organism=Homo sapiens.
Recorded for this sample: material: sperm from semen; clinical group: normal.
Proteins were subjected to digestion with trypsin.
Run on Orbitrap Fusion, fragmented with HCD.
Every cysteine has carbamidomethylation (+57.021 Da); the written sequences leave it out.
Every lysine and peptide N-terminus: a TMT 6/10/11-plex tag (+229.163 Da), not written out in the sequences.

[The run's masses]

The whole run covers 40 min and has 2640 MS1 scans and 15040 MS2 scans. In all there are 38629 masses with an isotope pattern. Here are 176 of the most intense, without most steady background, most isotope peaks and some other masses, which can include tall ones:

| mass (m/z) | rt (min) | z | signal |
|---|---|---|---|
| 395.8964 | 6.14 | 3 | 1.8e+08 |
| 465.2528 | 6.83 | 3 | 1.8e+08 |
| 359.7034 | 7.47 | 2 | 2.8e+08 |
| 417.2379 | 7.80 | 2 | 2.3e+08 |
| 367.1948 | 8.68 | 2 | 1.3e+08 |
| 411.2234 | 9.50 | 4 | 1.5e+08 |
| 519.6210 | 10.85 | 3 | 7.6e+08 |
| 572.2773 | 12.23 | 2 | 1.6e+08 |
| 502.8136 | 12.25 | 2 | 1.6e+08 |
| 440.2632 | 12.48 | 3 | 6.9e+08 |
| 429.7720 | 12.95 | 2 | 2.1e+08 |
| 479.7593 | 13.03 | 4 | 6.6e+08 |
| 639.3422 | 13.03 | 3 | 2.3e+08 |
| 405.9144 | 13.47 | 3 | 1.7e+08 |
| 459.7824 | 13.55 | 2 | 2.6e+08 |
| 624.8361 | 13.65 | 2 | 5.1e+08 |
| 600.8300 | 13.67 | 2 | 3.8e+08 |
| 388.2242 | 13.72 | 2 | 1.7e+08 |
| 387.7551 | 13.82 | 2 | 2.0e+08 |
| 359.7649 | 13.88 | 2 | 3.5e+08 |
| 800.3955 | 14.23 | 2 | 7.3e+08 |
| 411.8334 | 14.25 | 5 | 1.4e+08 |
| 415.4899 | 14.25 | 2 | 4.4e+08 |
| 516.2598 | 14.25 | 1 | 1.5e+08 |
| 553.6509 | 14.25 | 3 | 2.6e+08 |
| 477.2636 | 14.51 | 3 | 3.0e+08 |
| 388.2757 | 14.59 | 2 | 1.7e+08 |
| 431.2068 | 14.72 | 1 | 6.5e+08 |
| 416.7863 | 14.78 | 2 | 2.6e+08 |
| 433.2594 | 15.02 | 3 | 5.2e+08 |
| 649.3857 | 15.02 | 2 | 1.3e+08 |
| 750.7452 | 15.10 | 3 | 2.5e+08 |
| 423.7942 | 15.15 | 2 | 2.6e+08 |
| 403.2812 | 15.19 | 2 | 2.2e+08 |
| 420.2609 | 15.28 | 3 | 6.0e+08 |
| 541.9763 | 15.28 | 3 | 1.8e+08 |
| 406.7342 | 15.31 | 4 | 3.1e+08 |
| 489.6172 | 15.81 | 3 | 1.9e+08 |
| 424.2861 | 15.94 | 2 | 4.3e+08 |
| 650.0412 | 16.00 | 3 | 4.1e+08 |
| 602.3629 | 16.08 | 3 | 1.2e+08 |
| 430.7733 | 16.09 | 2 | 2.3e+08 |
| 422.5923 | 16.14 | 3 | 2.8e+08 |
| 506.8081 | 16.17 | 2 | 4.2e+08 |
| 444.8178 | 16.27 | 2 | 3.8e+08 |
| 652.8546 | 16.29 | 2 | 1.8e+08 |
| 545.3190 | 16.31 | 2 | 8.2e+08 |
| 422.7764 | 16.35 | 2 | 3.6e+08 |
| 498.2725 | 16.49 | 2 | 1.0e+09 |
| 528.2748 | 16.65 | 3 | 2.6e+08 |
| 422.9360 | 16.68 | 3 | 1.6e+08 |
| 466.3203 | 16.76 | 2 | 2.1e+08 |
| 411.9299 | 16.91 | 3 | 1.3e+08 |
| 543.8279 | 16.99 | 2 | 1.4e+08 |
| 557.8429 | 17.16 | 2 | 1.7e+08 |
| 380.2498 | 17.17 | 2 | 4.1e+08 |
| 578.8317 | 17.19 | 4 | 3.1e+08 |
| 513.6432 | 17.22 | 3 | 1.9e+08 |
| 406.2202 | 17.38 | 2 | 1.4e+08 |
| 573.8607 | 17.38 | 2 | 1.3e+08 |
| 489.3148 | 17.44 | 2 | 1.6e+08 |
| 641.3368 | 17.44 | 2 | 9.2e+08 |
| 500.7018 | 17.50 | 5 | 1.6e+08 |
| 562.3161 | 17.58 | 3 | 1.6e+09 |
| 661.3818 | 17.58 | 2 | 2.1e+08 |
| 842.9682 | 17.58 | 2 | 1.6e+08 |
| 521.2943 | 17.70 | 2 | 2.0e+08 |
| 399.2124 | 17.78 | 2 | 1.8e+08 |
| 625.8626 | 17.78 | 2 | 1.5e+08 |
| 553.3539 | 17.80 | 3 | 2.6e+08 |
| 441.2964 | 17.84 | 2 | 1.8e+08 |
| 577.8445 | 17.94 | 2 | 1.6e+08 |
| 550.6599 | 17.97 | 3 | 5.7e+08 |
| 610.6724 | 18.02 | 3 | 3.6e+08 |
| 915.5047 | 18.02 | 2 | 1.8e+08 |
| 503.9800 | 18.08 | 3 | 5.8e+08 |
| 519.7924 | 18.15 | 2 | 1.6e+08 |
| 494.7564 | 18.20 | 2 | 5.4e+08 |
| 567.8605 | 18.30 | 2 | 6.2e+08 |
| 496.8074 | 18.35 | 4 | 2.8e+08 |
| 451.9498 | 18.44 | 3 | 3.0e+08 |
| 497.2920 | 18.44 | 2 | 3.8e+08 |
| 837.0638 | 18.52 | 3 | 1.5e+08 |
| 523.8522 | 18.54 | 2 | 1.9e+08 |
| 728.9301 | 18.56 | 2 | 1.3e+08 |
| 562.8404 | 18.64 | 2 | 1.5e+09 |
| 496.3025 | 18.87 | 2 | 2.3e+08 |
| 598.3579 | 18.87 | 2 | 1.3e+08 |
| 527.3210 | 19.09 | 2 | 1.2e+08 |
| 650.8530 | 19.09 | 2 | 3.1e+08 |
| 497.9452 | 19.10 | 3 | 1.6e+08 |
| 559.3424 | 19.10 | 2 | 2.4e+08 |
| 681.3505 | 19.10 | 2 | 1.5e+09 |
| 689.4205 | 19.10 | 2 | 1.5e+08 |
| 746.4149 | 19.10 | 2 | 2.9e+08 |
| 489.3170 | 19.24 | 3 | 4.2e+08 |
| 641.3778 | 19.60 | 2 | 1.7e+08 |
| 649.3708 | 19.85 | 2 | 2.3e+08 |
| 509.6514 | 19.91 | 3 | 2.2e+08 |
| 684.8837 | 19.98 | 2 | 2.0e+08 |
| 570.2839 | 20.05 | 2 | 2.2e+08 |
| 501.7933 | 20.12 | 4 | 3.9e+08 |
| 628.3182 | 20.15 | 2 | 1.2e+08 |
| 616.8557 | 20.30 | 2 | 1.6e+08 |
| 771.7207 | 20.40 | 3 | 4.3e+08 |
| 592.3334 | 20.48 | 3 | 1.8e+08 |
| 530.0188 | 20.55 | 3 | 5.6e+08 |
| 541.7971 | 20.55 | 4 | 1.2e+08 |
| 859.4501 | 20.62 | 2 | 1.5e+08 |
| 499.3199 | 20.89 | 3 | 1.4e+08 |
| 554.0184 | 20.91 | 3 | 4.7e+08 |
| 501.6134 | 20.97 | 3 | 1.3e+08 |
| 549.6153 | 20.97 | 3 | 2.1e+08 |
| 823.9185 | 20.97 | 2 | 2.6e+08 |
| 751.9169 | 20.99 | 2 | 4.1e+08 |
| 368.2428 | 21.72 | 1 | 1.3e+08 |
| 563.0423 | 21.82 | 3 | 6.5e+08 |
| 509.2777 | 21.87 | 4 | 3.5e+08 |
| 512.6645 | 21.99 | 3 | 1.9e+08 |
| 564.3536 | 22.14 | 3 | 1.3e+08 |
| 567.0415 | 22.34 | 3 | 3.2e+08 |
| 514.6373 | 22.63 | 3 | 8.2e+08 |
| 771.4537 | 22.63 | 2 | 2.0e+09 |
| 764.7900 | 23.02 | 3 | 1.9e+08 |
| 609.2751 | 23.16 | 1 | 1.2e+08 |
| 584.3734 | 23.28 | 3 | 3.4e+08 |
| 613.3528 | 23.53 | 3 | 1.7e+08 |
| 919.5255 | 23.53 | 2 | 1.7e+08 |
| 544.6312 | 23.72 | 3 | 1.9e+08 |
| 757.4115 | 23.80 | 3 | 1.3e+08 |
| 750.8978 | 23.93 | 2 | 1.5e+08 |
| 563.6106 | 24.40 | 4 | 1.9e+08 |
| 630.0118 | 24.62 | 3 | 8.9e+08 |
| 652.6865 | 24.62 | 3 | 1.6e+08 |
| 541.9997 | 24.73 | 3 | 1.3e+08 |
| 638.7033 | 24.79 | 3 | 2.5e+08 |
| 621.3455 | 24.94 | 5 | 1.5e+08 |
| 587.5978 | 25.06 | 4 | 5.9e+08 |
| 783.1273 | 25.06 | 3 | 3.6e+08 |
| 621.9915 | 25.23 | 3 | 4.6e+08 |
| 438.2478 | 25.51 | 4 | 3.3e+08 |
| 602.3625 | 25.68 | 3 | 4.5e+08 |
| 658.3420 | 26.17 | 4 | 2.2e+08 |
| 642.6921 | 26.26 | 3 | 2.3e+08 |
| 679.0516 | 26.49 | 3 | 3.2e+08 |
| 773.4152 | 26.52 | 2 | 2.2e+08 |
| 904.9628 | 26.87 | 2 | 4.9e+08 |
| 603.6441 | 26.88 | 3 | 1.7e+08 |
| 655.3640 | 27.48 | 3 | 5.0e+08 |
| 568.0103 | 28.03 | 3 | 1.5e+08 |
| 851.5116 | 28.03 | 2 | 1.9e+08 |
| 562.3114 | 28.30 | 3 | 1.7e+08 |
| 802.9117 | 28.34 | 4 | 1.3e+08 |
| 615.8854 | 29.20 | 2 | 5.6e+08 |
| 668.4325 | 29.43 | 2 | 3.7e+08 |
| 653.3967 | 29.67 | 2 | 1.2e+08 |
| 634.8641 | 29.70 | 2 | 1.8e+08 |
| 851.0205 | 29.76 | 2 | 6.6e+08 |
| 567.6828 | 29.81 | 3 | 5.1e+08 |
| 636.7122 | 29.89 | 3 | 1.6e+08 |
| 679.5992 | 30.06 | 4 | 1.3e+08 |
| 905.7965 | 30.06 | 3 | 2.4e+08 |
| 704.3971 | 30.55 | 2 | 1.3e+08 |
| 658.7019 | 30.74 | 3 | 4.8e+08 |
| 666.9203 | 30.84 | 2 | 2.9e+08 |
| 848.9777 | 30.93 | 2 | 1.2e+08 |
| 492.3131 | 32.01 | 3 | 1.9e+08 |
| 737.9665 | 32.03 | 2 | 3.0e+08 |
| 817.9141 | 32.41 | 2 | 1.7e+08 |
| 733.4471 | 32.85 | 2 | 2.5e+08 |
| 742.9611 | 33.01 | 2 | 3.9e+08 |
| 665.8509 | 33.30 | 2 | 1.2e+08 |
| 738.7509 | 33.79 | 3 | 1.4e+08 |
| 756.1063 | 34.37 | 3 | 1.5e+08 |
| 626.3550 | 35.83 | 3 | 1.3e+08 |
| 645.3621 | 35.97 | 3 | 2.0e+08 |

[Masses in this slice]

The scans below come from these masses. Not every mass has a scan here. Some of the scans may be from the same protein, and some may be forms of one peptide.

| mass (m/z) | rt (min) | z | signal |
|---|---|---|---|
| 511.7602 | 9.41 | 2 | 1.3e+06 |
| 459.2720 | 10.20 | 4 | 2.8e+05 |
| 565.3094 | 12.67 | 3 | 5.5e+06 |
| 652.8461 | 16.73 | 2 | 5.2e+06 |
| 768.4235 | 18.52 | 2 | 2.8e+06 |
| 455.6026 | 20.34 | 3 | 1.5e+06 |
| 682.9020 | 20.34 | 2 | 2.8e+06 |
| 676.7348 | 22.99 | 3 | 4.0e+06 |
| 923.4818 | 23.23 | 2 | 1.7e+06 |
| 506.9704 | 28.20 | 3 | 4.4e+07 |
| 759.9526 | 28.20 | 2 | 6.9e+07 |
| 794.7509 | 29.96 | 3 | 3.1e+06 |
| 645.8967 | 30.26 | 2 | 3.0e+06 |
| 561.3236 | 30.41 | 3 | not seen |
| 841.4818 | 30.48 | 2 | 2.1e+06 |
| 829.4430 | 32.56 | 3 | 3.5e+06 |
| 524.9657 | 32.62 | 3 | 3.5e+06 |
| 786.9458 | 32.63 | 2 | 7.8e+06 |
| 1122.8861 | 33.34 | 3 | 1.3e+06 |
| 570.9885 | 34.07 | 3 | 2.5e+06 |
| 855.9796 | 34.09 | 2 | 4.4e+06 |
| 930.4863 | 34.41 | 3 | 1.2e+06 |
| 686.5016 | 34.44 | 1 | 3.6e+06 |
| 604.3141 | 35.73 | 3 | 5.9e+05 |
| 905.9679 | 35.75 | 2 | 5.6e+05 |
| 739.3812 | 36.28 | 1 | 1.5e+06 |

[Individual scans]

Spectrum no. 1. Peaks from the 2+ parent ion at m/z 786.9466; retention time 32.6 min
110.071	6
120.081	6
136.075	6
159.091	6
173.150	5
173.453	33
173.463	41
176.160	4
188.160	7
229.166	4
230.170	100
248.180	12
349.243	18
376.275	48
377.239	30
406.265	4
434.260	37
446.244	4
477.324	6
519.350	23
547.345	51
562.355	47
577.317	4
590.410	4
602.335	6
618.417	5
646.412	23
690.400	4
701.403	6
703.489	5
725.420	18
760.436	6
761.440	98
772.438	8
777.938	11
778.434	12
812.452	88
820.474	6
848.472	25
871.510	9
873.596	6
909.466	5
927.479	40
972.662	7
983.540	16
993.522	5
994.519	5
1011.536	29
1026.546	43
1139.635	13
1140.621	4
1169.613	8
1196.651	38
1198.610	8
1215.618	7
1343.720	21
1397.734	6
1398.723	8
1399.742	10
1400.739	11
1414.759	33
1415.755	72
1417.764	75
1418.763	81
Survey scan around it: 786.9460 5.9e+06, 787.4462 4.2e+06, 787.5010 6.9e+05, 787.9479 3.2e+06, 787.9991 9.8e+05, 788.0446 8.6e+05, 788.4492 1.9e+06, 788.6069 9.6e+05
Fragment assignments: y1 +K = 376.275; y2 +W = 562.355; y3 +Y = 725.420; y4 +S = 812.452; y5 +D = 927.479; y6 +V = 1026.546; y7 +I = 1139.635; y8 +G = 1196.651; b1 +F = 377.239; b2 +G = 434.260; b3 +I = 547.345; b4 +V = 646.412; b5 +D = 761.440; b6 +S = 848.472; b7 +Y = 1011.536; y5-H2O = 909.466; b7-H2O = 993.522; a1 = 349.243; a2 = 406.265; a3 = 519.350; a4 = 618.417; a6 = 820.474; a7 = 983.540; parent-H2O++ = 777.938; parent-NH3++ = 778.434; imm. F = 120.081; imm. Y = 136.075; imm. W = 159.091; whole tag = 230.170; b7-H2O 13C = 994.519
Match: FGIVDSYWK
Estimated confidence: 0.99

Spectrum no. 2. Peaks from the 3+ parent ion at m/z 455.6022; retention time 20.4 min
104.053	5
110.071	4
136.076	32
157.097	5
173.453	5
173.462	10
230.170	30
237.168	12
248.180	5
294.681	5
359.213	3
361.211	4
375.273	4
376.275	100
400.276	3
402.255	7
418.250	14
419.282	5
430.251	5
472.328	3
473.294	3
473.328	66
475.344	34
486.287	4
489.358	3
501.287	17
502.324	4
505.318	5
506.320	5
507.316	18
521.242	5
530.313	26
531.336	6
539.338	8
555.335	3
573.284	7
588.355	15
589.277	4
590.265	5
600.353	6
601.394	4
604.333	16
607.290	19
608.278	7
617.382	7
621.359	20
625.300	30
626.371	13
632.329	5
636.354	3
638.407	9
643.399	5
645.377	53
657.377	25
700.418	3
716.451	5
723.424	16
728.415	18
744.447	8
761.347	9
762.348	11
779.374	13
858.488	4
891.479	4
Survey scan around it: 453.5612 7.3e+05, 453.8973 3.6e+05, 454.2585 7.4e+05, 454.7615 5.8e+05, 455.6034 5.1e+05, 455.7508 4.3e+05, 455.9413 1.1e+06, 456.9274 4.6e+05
Fragment assignments: y1 +K = 376.275; y2 +M = 507.316; y3 +N = 621.359; b2 +ST = 418.250; b3 +L = 531.336; b4 +G = 588.355; b5 +G = 645.377; b6 +V = 744.447; b7 +N = 858.488; y3-NH3 = 604.333; a5 = 617.382; a6 = 716.451; imm. M = 104.053; whole tag = 230.170
Match: STLGGVNMK
Estimated confidence: 0.99

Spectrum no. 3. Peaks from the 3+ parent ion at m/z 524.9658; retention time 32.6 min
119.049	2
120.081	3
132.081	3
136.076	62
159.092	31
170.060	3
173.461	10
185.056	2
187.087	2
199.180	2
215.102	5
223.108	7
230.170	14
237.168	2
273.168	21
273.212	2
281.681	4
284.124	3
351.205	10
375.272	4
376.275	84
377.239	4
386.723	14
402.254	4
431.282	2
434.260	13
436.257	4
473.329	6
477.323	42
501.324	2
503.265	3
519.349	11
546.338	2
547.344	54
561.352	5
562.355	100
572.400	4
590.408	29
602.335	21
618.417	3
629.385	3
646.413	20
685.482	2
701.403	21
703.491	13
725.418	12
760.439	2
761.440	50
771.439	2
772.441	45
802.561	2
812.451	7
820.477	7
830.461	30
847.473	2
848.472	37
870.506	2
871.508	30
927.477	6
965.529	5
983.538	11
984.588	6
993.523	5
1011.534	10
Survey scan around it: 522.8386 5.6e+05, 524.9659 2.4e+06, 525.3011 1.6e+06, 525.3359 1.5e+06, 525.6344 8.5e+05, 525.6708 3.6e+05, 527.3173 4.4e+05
The same neutral mass as scan 1, at another charge and at about the same time. The peaks in common include that scan's b5, b6, b7, y1, y2, y3, y4 and y5.
Fragment assignments: y1 +K = 376.275; y2 +W = 562.355; y2++ = 281.681; y3 +Y = 725.418; y4 +S = 812.451; y5 +D = 927.477; b1 +F = 377.239; b2 +G = 434.260; b3 +I = 547.344; b4 +V = 646.413; b5 +D = 761.440; b6 +S = 848.472; b7 +Y = 1011.534; y2-NH3++ = 273.168; b6-H2O = 830.461; b7-H2O = 993.523; a3 = 519.349; a4 = 618.417; a6 = 820.477; a7 = 983.538; internal-VD = 215.102; imm. F = 120.081; imm. Y = 136.076; imm. W = 159.092; whole tag = 230.170
Match: FGIVDSYWK
Estimated confidence: 0.99
Likely also present: SEGVVAVLLTK (3+), giving y2 = 477.323; b3 = 503.265; y3 = 590.408; b4 = 602.335; b5 = 701.403; y4 = 703.491; b6 = 772.441; y5 = 802.561; b7 = 871.508; b8 = 984.588

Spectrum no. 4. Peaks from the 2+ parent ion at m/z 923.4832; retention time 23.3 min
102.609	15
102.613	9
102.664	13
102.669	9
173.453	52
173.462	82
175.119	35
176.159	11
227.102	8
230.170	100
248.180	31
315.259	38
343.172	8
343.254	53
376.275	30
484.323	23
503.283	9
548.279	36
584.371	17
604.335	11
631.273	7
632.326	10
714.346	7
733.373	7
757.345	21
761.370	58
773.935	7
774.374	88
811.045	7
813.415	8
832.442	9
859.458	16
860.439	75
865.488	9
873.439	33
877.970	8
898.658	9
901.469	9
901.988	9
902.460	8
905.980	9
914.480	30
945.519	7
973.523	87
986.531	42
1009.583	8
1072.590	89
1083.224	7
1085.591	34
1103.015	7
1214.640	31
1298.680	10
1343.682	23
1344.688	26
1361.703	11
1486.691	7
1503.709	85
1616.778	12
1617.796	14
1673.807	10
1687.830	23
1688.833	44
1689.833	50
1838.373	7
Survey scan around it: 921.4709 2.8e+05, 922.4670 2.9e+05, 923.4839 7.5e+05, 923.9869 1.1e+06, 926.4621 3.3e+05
Fragment assignments: y1 +R = 175.119; y5 = 548.279; y7 +PE = 774.374; y8 +V = 873.439; y9 +I = 986.531; y10 +V = 1085.591; y11 +E = 1214.640; y12 +E = 1343.682; y13 +C = 1503.709; b1 +I = 343.254; b2 +C = 503.283; b3 +E = 632.326; b4 +E = 761.370; b5 +V = 860.439; b6 +I = 973.523; b7 +V = 1072.590; b9 +PE = 1298.680; y3-NH3 = 343.172; y7-NH3 = 757.345; y13-NH3 = 1486.691; a1 = 315.259; a3 = 604.335; a4 = 733.373; a5 = 832.442; parent-H2O++ = 914.480; internal-PE = 227.102; whole tag = 230.170; y12 13C = 1344.688
Match: ICEEVIVPESTNAR
Estimated confidence: 0.99

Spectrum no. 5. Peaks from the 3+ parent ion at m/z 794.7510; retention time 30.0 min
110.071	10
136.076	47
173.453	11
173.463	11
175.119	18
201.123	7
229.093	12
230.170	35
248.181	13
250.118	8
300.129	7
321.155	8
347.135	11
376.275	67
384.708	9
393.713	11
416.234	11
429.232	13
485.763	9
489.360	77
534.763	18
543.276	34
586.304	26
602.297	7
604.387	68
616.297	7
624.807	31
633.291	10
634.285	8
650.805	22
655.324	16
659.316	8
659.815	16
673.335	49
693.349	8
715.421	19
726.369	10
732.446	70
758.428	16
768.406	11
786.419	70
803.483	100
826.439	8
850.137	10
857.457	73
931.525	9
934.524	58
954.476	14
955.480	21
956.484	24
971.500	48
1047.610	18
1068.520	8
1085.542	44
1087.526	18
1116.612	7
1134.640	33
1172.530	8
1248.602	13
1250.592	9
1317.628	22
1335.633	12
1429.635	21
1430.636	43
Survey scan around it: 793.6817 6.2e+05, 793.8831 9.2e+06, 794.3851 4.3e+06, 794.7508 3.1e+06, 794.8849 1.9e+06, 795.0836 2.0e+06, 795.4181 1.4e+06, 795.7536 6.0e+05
Fragment assignments: y1 +K = 376.275; y2 +L = 489.360; y3 +D = 604.387; y4 +Q = 732.446; y5 +A = 803.483; y6 +M = 934.524; y7 +L = 1047.610; y8 +S = 1134.640; y15++ = 956.484; b4 = 586.304; b5 +S = 673.335; b6 +I = 786.419; b7 +A = 857.457; b8 +N = 971.500; b9 +N = 1085.542; b10 +Y = 1248.602; b11 +S = 1335.633; y4-NH3 = 715.421; b5-H2O = 655.324; b6-H2O = 768.406; b8-NH3 = 954.476; b9-NH3 = 1068.520; b11-H2O = 1317.628; a6 = 758.428; internal-SI = 201.123; internal-NN = 229.093; internal-ANN = 300.129; imm. Y = 136.076; whole tag = 230.170
Match: GPSDSIANNYSLMAQDLK
Estimated confidence: 0.99

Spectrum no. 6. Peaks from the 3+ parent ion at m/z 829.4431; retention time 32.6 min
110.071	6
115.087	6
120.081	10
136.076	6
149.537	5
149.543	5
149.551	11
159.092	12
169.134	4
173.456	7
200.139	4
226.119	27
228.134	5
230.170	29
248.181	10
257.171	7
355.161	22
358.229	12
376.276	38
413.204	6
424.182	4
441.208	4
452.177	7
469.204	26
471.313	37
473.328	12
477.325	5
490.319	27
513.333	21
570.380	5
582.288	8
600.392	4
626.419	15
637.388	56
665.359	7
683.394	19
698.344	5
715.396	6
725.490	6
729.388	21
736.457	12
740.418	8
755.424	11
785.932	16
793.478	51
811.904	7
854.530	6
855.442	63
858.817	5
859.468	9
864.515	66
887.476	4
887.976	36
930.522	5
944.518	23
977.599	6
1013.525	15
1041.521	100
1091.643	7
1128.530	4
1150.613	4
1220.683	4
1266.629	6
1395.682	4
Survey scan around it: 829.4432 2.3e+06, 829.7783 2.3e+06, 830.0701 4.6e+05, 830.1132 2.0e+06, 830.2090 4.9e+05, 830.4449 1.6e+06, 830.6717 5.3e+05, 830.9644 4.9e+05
Fragment assignments: y1 +K = 376.276; y2 +N = 490.319; y3 +F = 637.388; y4 +V = 736.457; y5 +G = 793.478; y6 +A = 864.515; y7 +I = 977.599; y8 +N = 1091.643; y9 +E = 1220.683; b1 +Q = 358.229; b2 +L = 471.313; b4 +PN[+0.9840] = 683.394; b5 +G = 740.418; b6 +D = 855.442; b7 +W = 1041.521; b9 +PQ = 1266.629; b10 +E = 1395.682; a7 = 1013.525; internal-NI-CO = 200.139; internal-PQ = 226.119; internal-NI = 228.134; internal-PQE = 355.161; internal-PQEN = 469.204; internal-PQENI = 582.288; imm. F = 120.081; imm. W = 159.092; whole tag = 230.170
Match: QLPN[+0.9840]GDWPQENIAGVFNK
Estimated confidence: 0.98

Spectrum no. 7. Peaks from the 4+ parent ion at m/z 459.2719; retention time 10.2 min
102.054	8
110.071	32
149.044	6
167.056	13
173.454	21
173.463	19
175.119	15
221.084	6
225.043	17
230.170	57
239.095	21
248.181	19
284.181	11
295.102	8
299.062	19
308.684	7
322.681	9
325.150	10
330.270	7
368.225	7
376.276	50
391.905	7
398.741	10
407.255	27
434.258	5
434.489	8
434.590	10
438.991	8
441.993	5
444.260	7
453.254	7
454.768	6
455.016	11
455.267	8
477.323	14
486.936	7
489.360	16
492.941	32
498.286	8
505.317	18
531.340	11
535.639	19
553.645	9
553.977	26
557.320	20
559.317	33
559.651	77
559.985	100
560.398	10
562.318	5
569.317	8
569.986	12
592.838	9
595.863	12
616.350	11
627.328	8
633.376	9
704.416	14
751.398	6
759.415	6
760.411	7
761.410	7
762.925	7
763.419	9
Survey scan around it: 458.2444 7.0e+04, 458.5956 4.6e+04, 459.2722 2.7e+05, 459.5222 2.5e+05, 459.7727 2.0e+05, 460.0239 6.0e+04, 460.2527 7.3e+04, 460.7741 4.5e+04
Fragment assignments: y1 +K = 376.276; y2 +E = 505.317; y3 +Q = 633.376; y4 +A = 704.416; y5++ +K = 531.340; y6++ +E = 595.863; b3++ +REE = 322.681; b8+++ = 486.936; b2-NH3 = 498.286; b3-NH3 = 627.328; b5-NH3++ = 557.320; b6-NH3++ = 592.838; parent-H2O++++ = 454.768; parent-NH3++++ = 455.016; internal-EEK = 616.350; imm. E = 102.054; whole tag = 230.170; parent-NH3++++ 13C = 455.267
Match: REEEKAQEK
Estimated confidence: 0.99

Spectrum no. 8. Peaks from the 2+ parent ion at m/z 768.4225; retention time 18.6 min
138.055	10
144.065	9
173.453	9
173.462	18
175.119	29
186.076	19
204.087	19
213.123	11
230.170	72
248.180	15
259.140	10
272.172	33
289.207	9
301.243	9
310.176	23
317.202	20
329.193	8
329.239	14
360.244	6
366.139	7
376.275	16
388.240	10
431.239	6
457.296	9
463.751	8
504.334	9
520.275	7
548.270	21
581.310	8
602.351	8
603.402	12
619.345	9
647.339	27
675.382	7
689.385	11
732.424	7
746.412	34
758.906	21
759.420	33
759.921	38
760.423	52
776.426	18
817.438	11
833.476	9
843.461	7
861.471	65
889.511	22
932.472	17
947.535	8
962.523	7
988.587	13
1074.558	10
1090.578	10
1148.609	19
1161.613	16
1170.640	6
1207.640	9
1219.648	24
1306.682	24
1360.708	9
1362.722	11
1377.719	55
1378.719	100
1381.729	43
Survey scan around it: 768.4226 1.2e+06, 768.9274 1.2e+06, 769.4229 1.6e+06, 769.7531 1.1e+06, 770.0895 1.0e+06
Fragment assignments: y1 +R = 175.119; y6 = 675.382; y7 +T = 776.426; y8 +L = 889.511; y9 +V = 988.587; y10 +C = 1148.609; y11 +A = 1219.648; b1 +S = 317.202; b2 +A = 388.240; b3 +C = 548.270; b4 +V = 647.339; b5 +L = 760.423; b6 +T = 861.471; b7 +T = 962.523; b8 +Q = 1090.578; b9 +A = 1161.613; y2-NH3 = 259.140; b6-H2O = 843.461; a1 = 289.207; a2 = 360.244; a3 = 520.275; a4 = 619.345; a5 = 732.424; a6 = 833.476; parent-H2O++ = 759.420; whole tag = 230.170; parent-H2O++ 13C = 759.921
Match: SACVLTTQAVTR
Estimated confidence: 0.99

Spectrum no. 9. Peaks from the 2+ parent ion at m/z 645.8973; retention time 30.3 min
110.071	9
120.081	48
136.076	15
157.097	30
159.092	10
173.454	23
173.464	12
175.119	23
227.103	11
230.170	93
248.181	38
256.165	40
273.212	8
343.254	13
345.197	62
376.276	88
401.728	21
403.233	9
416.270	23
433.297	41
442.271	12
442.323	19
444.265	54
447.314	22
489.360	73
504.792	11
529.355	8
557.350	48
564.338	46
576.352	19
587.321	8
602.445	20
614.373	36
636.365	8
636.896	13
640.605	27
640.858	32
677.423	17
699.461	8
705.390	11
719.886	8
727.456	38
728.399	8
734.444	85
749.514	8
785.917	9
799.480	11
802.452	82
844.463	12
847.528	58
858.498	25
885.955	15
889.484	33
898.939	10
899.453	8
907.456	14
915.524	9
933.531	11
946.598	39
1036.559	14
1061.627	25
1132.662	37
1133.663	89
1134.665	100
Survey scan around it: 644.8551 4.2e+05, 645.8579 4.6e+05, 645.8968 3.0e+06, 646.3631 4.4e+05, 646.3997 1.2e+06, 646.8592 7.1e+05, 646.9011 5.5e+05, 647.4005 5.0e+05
Fragment assignments: y1 +K = 376.276; y2 +G = 433.297; y3 +M = 564.338; y4 +L = 677.423; y5 +G = 734.444; y6 +L = 847.528; y7 +V = 946.598; b1 +D = 345.197; b2 +V = 444.265; b3 +L = 557.350; b4 +G = 614.373; b5 +L = 727.456; b6 +M = 858.498; b7 +G = 915.524; a2 = 416.270; a3 = 529.355; a5 = 699.461; parent-H2O++ = 636.896; whole tag = 230.170
Match: DVLGLMGK
Estimated confidence: 0.99

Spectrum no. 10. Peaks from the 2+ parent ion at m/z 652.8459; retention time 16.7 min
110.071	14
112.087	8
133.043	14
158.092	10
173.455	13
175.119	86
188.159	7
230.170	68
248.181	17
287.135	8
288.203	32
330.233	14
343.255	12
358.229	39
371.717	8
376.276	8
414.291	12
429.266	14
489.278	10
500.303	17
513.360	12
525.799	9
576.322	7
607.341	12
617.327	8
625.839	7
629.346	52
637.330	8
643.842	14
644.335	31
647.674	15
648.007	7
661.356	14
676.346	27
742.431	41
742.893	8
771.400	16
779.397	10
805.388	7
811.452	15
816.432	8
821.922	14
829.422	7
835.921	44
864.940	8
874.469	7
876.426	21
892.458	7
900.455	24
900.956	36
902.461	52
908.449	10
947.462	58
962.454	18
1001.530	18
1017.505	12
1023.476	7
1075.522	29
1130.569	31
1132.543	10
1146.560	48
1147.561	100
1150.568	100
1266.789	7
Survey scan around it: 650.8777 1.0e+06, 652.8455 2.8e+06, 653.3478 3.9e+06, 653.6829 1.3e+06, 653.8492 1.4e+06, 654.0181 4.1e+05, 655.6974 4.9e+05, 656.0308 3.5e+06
Fragment assignments: y1 +R = 175.119; y5 = 676.346; y6 +E = 805.388; y7 +A = 876.426; y8 +A = 947.462; b1 +Q = 358.229; b2 +A = 429.266; b3 +A = 500.303; b4 +E = 629.346; b5 +L = 742.431; b6 +C = 902.461; b7 +V = 1001.530; b8 +E = 1130.569; y1-NH3 = 158.092; y2-NH3 = 287.135; a1 = 330.233; a6 = 874.469; parent-H2O++ = 643.842; parent-NH3++ = 644.335; imm. R-NH3 = 112.087; imm. C(cam) = 133.043; whole tag = 230.170
Match: QAAELCVER
Estimated confidence: 0.99
Likely also present: LAGESESNLR (2+), giving y2 = 288.203; b2 = 414.291; y4 = 489.278; b6 = 816.432; y9 = 962.454; b8 = 1017.505

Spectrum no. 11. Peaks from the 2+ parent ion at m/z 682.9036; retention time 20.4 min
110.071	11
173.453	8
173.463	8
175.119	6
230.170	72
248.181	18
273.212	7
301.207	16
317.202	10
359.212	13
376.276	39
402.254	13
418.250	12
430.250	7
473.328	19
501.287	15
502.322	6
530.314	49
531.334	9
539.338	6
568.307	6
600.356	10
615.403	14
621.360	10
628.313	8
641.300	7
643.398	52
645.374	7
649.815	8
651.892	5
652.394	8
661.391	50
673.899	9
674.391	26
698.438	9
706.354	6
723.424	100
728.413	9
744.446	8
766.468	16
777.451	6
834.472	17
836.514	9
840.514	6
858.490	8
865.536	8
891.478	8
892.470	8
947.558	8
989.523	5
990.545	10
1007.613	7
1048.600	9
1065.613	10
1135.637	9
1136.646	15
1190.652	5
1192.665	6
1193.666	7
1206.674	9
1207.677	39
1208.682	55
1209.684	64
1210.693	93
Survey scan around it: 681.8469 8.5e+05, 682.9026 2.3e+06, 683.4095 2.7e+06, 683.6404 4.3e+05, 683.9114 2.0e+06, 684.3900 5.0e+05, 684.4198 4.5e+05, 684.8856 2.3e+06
Same neutral mass as scan 2, at another charge and at about the same time. Shared peaks include scan 2's b2, b3, b5, b6, b7, y1 and y3.
Fragment assignments: y1 +K = 376.276; y3 +NM = 621.360; y5 +GV = 777.451; y6 +G = 834.472; y7 +L = 947.558; y8 +T = 1048.600; b1 +S = 317.202; b2 +T = 418.250; b3 +L = 531.334; b5 +GG = 645.374; b6 +V = 744.446; b7 +N = 858.490; b8 +M = 989.523; parent-H2O++ = 673.899; parent-NH3++ = 674.391; whole tag = 230.170
Match: STLGGVNMK
Estimated confidence: 0.99

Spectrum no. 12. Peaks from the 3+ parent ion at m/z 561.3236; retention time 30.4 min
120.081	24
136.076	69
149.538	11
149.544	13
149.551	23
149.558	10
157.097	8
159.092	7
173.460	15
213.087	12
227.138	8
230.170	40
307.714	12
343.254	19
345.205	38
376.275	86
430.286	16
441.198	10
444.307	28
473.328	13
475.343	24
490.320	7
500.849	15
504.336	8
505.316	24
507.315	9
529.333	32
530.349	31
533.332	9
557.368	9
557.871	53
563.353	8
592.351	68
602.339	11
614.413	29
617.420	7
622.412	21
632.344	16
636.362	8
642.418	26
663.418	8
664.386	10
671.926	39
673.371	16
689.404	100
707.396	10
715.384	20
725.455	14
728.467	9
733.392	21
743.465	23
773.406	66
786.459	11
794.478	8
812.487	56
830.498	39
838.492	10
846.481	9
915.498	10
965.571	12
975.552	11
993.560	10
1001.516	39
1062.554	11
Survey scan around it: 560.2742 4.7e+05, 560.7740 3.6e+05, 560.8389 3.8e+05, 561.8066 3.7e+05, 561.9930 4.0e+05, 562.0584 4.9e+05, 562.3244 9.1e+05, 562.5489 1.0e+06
Fragment assignments: y1 +K = 376.275; y2 +E = 505.316; y3 +S = 592.351; y4 +P = 689.404; y4++ = 345.205; b1 +L = 343.254; b2 +W = 529.333; b3 +L = 642.418; b4 +T = 743.465; b5 +S = 830.498; b6 +Y = 993.560; b4-H2O = 725.455; b5-H2O = 812.487; b6-H2O = 975.552; a6 = 965.571; imm. Y = 136.076; imm. W = 159.092; whole tag = 230.170
Match: LWLTSYPSEK
Estimated confidence: 0.99

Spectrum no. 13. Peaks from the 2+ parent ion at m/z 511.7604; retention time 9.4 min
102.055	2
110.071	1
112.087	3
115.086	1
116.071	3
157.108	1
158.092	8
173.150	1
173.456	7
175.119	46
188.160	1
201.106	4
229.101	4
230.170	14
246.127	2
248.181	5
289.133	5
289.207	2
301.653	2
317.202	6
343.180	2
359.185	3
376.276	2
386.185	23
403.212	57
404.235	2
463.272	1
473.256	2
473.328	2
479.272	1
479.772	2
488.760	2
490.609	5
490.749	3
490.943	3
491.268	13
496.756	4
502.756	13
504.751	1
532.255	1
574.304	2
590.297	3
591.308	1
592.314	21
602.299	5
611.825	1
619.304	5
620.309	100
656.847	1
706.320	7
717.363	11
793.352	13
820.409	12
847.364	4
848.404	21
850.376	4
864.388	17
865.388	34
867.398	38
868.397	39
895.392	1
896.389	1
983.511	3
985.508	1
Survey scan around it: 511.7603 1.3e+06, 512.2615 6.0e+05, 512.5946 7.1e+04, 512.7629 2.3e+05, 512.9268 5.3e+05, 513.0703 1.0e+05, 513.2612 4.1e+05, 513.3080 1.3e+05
Fragment assignments: y1 +R = 175.119; y3 +PM = 403.212; y4 +E = 532.255; y6 +SS = 706.320; b1 +S = 317.202; b2 +S = 404.235; b3 +S = 491.268; b4 +E = 620.309; b5 +P = 717.363; b6 +M = 848.404; y1-H2O = 157.108; y1-NH3 = 158.092; y2-NH3 = 289.133; y3-NH3 = 386.185; b3-H2O = 473.256; b4-H2O = 602.299; a1 = 289.207; a3 = 463.272; a4 = 592.314; a6 = 820.409; parent-H2O++ = 502.756; internal-PM-CO = 201.106; internal-PM = 229.101; imm. E = 102.055; imm. R-NH3 = 112.087; whole tag = 230.170
Match: SSSEPMR
Estimated confidence: 0.99

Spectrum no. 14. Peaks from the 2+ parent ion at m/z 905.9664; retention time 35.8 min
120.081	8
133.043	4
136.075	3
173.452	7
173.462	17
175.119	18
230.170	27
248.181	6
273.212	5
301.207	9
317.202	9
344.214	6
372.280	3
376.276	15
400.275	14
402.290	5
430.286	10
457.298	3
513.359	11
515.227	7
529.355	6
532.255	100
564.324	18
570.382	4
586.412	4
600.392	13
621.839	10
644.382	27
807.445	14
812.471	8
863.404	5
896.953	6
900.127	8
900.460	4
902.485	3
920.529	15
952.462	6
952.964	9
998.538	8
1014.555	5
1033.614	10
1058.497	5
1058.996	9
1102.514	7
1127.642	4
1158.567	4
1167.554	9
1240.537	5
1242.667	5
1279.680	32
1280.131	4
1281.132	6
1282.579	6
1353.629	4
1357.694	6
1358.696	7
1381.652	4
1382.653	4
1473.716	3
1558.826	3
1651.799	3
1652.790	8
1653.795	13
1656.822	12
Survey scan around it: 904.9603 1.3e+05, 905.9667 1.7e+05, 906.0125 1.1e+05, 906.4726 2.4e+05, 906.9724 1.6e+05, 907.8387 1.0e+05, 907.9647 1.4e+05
Fragment assignments: y1 +R = 175.119; y4 +PME = 532.255; y9 = 1167.554; y10 +D = 1282.579; y11 +V = 1381.652; b1 +S = 317.202; b2 +I = 430.286; b3 +V = 529.355; b4 +D = 644.382; b5 +Y = 807.445; b6 +I = 920.529; b7 +L = 1033.614; b9 +MD = 1279.680; y4-NH3 = 515.227; a2 = 402.290; imm. Y = 136.075; whole tag = 230.170; y11 13C = 1382.653
Match: SIVDYILMDPMER
Estimated confidence: 0.99

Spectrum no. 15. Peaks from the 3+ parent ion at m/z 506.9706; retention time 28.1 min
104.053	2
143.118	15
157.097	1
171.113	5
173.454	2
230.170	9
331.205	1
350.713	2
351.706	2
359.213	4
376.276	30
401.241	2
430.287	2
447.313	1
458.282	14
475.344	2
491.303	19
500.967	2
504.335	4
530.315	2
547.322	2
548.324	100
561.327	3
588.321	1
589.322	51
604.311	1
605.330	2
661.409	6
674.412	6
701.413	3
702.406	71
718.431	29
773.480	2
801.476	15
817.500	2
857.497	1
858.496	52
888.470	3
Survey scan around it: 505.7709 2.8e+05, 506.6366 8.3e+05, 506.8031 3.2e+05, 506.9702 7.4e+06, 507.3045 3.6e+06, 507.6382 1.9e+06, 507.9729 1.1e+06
Fragment assignments: y1 +K = 376.276; y2 +D = 491.303; y3 +G = 548.324; y4 +I = 661.409; y4++ = 331.205; y5 +G = 718.431; y6 +V = 817.500; b1 +E = 359.213; b2 +V = 458.282; b3 +M = 589.322; b4 +L = 702.406; b5 +V = 801.476; b6 +G = 858.496; y3-H2O = 530.315; y5-H2O++ = 350.713; a2 = 430.287; a3 = 561.327; a4 = 674.412; a5 = 773.480; parent-H2O+++ = 500.967; internal-GI-CO = 143.118; internal-VG = 157.097; internal-GI = 171.113; imm. M = 104.053; whole tag = 230.170
Match: EVMLVGIGDK
Estimated confidence: 0.99

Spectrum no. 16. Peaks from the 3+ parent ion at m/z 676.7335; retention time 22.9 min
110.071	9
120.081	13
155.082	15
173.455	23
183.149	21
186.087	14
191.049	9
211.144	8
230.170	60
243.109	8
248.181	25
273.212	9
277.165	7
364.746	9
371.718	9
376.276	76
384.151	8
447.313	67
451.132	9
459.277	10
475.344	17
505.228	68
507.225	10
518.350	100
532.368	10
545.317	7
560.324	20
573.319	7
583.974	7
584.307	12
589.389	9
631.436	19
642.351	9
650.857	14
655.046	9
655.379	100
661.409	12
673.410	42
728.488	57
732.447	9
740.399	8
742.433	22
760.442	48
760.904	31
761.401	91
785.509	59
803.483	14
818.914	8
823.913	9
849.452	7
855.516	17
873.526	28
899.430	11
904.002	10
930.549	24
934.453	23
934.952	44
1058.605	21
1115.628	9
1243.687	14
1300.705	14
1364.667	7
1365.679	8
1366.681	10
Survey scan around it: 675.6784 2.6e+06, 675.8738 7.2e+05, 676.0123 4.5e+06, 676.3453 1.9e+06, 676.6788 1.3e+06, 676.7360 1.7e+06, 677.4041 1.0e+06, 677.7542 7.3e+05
Fragment assignments: y1 +K = 376.276; y2 +A = 447.313; y3 +A = 518.350; y4 +I = 631.436; y5 +P = 728.488; y5++ = 364.746; y6 +G = 785.509; b2 +TQ = 459.277; b3 +T = 560.324; b4 +I = 673.410; b5 +S = 760.442; b6 +L = 873.526; b7 +G = 930.549; b8 +Q = 1058.605; b9 +G = 1115.628; b10 +Q = 1243.687; b11 +G = 1300.705; b5-H2O = 742.433; b6-H2O = 855.516; a5 = 732.447; internal-GP = 155.082; internal-PI-CO = 183.149; internal-GQ = 186.087; internal-PI = 211.144; internal-GQG = 243.109; whole tag = 230.170
Match: TQTISLGQGQGPIAAK
Estimated confidence: 0.99

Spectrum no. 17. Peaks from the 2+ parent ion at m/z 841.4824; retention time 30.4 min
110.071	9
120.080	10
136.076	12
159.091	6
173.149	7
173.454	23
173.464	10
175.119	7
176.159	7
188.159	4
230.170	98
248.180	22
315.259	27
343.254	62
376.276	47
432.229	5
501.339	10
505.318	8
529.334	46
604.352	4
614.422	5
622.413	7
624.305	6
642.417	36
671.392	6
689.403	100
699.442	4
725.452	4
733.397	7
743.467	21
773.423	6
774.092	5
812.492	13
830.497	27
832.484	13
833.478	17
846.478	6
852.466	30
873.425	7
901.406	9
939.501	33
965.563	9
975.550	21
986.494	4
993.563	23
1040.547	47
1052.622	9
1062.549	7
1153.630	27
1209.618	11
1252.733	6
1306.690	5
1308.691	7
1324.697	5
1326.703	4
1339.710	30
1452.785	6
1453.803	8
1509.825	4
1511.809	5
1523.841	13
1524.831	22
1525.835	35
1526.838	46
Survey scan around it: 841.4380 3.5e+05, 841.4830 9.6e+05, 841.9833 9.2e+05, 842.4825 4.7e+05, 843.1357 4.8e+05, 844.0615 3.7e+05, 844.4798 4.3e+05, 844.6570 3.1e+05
The same neutral mass as scan 12, in a different charge state and at about the same time. Shared peaks include that scan's b2, b3, b4, b5, b6, y1, y2 and y4.
Fragment assignments: y1 +K = 376.276; y2 +E = 505.318; y4 +PS = 689.403; y5 +Y = 852.466; y6 +S = 939.501; y7 +T = 1040.547; y8 +L = 1153.630; y9 +W = 1339.710; b1 +L = 343.254; b2 +W = 529.334; b3 +L = 642.417; b4 +T = 743.467; b5 +S = 830.497; b6 +Y = 993.563; b9 +PSE = 1306.690; y4-H2O = 671.392; b4-H2O = 725.452; b5-H2O = 812.492; b6-H2O = 975.550; a1 = 315.259; a2 = 501.339; a3 = 614.422; a6 = 965.563; parent-H2O++ = 832.484; imm. Y = 136.076; imm. W = 159.091; whole tag = 230.170
Match: LWLTSYPSEK
Estimated confidence: 0.99

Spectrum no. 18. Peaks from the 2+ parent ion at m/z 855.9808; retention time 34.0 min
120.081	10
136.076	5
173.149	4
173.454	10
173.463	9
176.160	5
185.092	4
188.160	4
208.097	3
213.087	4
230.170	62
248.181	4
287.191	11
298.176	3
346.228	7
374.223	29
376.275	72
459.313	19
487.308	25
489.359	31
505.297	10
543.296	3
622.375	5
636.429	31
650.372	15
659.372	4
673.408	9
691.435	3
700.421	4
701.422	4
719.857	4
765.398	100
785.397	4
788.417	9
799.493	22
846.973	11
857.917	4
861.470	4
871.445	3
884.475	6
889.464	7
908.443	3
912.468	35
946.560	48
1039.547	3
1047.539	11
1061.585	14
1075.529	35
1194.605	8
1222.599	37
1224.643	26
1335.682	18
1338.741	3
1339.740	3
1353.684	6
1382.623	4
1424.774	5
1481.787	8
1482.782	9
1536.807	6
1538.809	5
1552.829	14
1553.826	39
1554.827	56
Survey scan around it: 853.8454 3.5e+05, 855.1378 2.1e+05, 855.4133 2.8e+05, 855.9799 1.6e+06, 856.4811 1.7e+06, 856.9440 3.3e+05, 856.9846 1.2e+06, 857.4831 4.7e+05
Fragment assignments: y1 +K = 376.275; y2 +I = 489.359; y3 +F = 636.429; y4 +Y = 799.493; y5 +F = 946.560; y6 +D = 1061.585; y7 +Y = 1224.643; y9 +SI = 1424.774; b1 +G = 287.191; b2 +S = 374.223; b3 +I = 487.308; b4 +Y = 650.372; b5 +D = 765.398; b6 +F = 912.468; b7 +Y = 1075.529; b8 +F = 1222.599; b9 +I = 1335.682; a2 = 346.228; a3 = 459.313; a4 = 622.375; a6 = 884.475; a7 = 1047.539; a8 = 1194.605; parent-H2O++ = 846.973; imm. F = 120.081; imm. Y = 136.076; whole tag = 230.170
Match: GSIYDFYFIK
Estimated confidence: 0.99

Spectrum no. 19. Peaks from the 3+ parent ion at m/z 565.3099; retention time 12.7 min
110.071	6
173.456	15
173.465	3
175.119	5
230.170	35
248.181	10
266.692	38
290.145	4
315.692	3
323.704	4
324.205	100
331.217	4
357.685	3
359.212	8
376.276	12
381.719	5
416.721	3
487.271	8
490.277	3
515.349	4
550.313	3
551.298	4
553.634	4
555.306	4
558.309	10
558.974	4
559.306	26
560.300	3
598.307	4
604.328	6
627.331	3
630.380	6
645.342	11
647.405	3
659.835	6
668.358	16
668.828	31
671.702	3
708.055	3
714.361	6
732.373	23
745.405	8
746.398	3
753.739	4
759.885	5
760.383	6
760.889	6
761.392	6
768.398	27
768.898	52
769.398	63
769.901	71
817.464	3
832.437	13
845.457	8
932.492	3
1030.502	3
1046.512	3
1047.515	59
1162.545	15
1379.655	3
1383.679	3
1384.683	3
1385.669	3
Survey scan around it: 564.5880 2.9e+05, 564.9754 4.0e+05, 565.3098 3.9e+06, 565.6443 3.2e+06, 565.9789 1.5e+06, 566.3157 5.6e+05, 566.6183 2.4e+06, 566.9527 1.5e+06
Fragment assignments: y1 +K = 376.276; y2++ +R = 266.692; y3 +D = 647.405; y3++ = 324.205; y4++ +D = 381.719; y9++ = 604.328; y10++ +Q = 668.358; b1 +E = 359.212; b2 +Q = 487.271; b3 +A = 558.309; b4 +S = 645.342; b5 +S = 732.373; b6 +L = 845.457; b7 +S = 932.492; b8 +D = 1047.515; b9 +D = 1162.545; y2-NH3 = 515.349; y3-NH3 = 630.380; y3-NH3++ = 315.692; y4-NH3 = 745.405; y5-NH3 = 832.437; y5-NH3++ = 416.721; y8-NH3++ = 560.300; b4-H2O = 627.331; b5-H2O = 714.361; a1 = 331.217; a6 = 817.464; parent-H2O+++ = 559.306; whole tag = 230.170
Match: EQASSLSDDRK
Estimated confidence: 0.99

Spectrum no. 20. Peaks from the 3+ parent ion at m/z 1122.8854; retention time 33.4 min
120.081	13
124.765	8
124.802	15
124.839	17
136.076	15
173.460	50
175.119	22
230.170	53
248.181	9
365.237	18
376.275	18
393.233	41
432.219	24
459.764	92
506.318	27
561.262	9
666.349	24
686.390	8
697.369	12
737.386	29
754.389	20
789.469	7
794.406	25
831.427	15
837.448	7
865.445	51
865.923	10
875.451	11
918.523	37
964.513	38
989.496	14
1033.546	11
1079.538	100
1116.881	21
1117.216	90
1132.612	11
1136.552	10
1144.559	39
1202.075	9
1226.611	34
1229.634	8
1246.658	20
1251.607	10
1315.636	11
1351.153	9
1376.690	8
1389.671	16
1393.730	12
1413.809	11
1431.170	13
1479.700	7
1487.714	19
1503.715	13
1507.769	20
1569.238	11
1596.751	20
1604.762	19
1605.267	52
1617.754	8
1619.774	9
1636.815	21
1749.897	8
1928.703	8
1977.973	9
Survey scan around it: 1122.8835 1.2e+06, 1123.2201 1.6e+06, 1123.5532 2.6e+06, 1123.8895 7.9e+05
Fragment assignments: y1 +R = 175.119; y4 +AGE = 432.219; y5 +E = 561.262; y6 +K = 918.523; y6++ = 459.764; y7 +D = 1033.546; y8 +V = 1132.612; y9 +N = 1246.658; y10 +F = 1393.730; y10++ = 697.369; y11 +N = 1507.769; y11++ = 754.389; y12 +E = 1636.815; y13 +L = 1749.897; y13++ = 875.451; y15 +NN = 1977.973; y15++ = 989.496; y17++ +FY = 1144.559; y18++ +D = 1202.075; y19++ +V = 1251.607; y21++ +GA = 1315.636; y22++ +A = 1351.153; y23++ +C = 1431.170; y24++ +L = 1487.714; b1 +Y = 393.233; b2 +L = 506.318; b3 +C = 666.349; b4 +A = 737.386; b5 +G = 794.406; b6 +A = 865.445; b7 +V = 964.513; b8 +D = 1079.538; b9 +F = 1226.611; b10 +Y = 1389.671; b11 +N = 1503.715; b12 +N = 1617.754; y9-NH3 = 1229.634; y10-NH3 = 1376.690; y12-NH3 = 1619.774; a1 = 365.237; a6 = 837.448; parent-H2O+++ = 1116.881; parent-NH3+++ = 1117.216; imm. F = 120.081; imm. Y = 136.076; whole tag = 230.170
Match: YLCAGAVDFYNNLENFNVDKEAGER
Estimated confidence: 0.99

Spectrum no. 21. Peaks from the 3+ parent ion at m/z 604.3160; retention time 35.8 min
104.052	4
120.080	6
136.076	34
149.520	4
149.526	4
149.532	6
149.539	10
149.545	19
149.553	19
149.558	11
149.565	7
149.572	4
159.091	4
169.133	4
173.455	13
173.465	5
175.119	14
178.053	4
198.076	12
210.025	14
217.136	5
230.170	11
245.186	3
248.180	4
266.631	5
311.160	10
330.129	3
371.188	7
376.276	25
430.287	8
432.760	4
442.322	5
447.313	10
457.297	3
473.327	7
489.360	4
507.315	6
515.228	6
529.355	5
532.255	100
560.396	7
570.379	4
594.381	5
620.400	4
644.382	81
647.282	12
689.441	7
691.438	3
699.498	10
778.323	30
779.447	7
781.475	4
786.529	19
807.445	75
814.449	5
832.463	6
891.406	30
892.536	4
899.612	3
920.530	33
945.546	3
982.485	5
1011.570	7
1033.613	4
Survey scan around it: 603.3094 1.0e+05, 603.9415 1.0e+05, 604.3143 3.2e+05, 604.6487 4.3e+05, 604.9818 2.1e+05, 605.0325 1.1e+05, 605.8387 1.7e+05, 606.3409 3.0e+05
The same neutral mass as scan 14, at another charge and at about the same time. Shared peaks include that scan's b2, b3, b4, b5, b6, b7, y1 and y4.
Fragment assignments: y1 +R = 175.119; y4 +PME = 532.255; y4++ = 266.631; y5 +D = 647.282; y6 +M = 778.323; y7 +L = 891.406; b2 +SI = 430.287; b3 +V = 529.355; b4 +D = 644.382; b5 +Y = 807.445; b6 +I = 920.530; b7 +L = 1033.613; y4-NH3 = 515.228; a5 = 779.447; a6 = 892.536; imm. M = 104.052; imm. Y = 136.076; whole tag = 230.170
Match: SIVDYILMDPMER
Estimated confidence: 0.99

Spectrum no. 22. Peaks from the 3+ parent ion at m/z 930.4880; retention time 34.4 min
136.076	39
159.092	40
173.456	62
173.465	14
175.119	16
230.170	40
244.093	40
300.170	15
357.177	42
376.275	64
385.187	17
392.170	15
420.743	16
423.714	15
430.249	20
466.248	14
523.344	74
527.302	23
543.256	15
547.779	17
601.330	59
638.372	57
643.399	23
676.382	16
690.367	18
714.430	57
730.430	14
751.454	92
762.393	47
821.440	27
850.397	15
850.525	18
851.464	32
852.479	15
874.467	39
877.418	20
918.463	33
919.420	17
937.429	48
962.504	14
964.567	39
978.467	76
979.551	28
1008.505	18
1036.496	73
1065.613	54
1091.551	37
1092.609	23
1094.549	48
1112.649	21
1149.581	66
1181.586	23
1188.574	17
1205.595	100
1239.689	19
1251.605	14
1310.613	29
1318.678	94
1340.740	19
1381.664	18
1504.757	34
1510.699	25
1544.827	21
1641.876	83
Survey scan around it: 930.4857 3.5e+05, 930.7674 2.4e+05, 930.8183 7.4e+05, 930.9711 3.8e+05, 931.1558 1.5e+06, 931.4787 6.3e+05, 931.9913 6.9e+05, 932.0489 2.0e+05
Fragment assignments: y1 +K = 376.275; y2 +F = 523.344; y3 +D = 638.372; y4 +L = 751.454; y5 +V = 850.525; y6 +N = 964.567; y7 +T = 1065.613; y19++ = 1188.574; b4 = 643.399; b5 +A = 714.430; b6 +C = 874.467; b8 +GY = 1094.549; b9 +S = 1181.586; b10 +E = 1310.613; b11 +A = 1381.664; b12 +E = 1510.699; imm. Y = 136.076; whole tag = 230.170
Match: ALTQACGYSEAETLTNVLDFK
Estimated confidence: 0.99

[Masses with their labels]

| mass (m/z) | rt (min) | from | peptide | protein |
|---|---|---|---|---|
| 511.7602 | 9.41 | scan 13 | SSSEPMR | DNAH3 |
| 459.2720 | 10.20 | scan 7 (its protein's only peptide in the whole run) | REEEKAQEK | CFAP53 (rests on one peptide) |
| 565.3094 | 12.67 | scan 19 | EQASSLSDDRK | DNAH3 |
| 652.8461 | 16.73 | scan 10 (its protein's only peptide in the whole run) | QAAELCVER | LIPE (rests on one peptide) |
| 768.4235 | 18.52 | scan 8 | SACVLTTQAVTR | DIP2A |
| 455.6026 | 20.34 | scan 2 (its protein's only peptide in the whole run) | STLGGVNMK | SHCBP1L (rests on one peptide) |
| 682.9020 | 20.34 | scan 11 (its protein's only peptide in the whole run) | STLGGVNMK | SHCBP1L (rests on one peptide) |
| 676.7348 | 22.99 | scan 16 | TQTISLGQGQGPIAAK | DNAH3 |
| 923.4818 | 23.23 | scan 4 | ICEEVIVPESTNAR | DNAH3 |
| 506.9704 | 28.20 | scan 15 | EVMLVGIGDK | ATP5F1C |
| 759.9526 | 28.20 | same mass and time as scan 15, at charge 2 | EVMLVGIGDK | ATP5F1C |
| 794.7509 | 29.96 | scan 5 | GPSDSIANNYSLMAQDLK | DNAH3 |
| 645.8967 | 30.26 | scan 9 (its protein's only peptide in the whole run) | DVLGLMGK | TTC21A (rests on one peptide) |
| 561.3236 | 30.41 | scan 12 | LWLTSYPSEK | DNAH3 |
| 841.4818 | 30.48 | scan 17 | LWLTSYPSEK | DNAH3 |
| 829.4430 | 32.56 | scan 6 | QLPN[+0.9840]GDWPQENIAGVFNK | LSS |
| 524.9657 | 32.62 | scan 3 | FGIVDSYWK | DNAH3 |
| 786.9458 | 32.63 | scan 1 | FGIVDSYWK | DNAH3 |
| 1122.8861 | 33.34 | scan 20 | YLCAGAVDFYNNLENFNVDKEAGER | GYS1 |
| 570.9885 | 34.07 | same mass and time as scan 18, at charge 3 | GSIYDFYFIK | DNAH3 |
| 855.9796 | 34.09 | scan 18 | GSIYDFYFIK | DNAH3 |
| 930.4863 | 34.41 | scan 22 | ALTQACGYSEAETLTNVLDFK | DIP2A |
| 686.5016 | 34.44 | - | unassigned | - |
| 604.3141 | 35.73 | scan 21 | SIVDYILMDPMER | DNAH3 |
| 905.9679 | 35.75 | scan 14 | SIVDYILMDPMER | DNAH3 |
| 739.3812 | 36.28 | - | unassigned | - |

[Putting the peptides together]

- Scans 1, 3, 4, 5, 12, 13, 14, 16, 17, 18, 19 and 21: 9 peptides of Dynein axonemal heavy chain 3 (DNAH3, Q8TD57). These scans cover residues 105-122, 153-159, 294-306, 1113-1121, 1778-1788, 2008-2017, 3549-3564, 3594-3607 and 3610-3619 of its 4116 residues.
- Scans 8 and 22: 2 peptides of Disco-interacting protein 2 homolog A (DIP2A, Q14689). These scans cover residues 538-558 and 1096-1107 of its 1571 residues.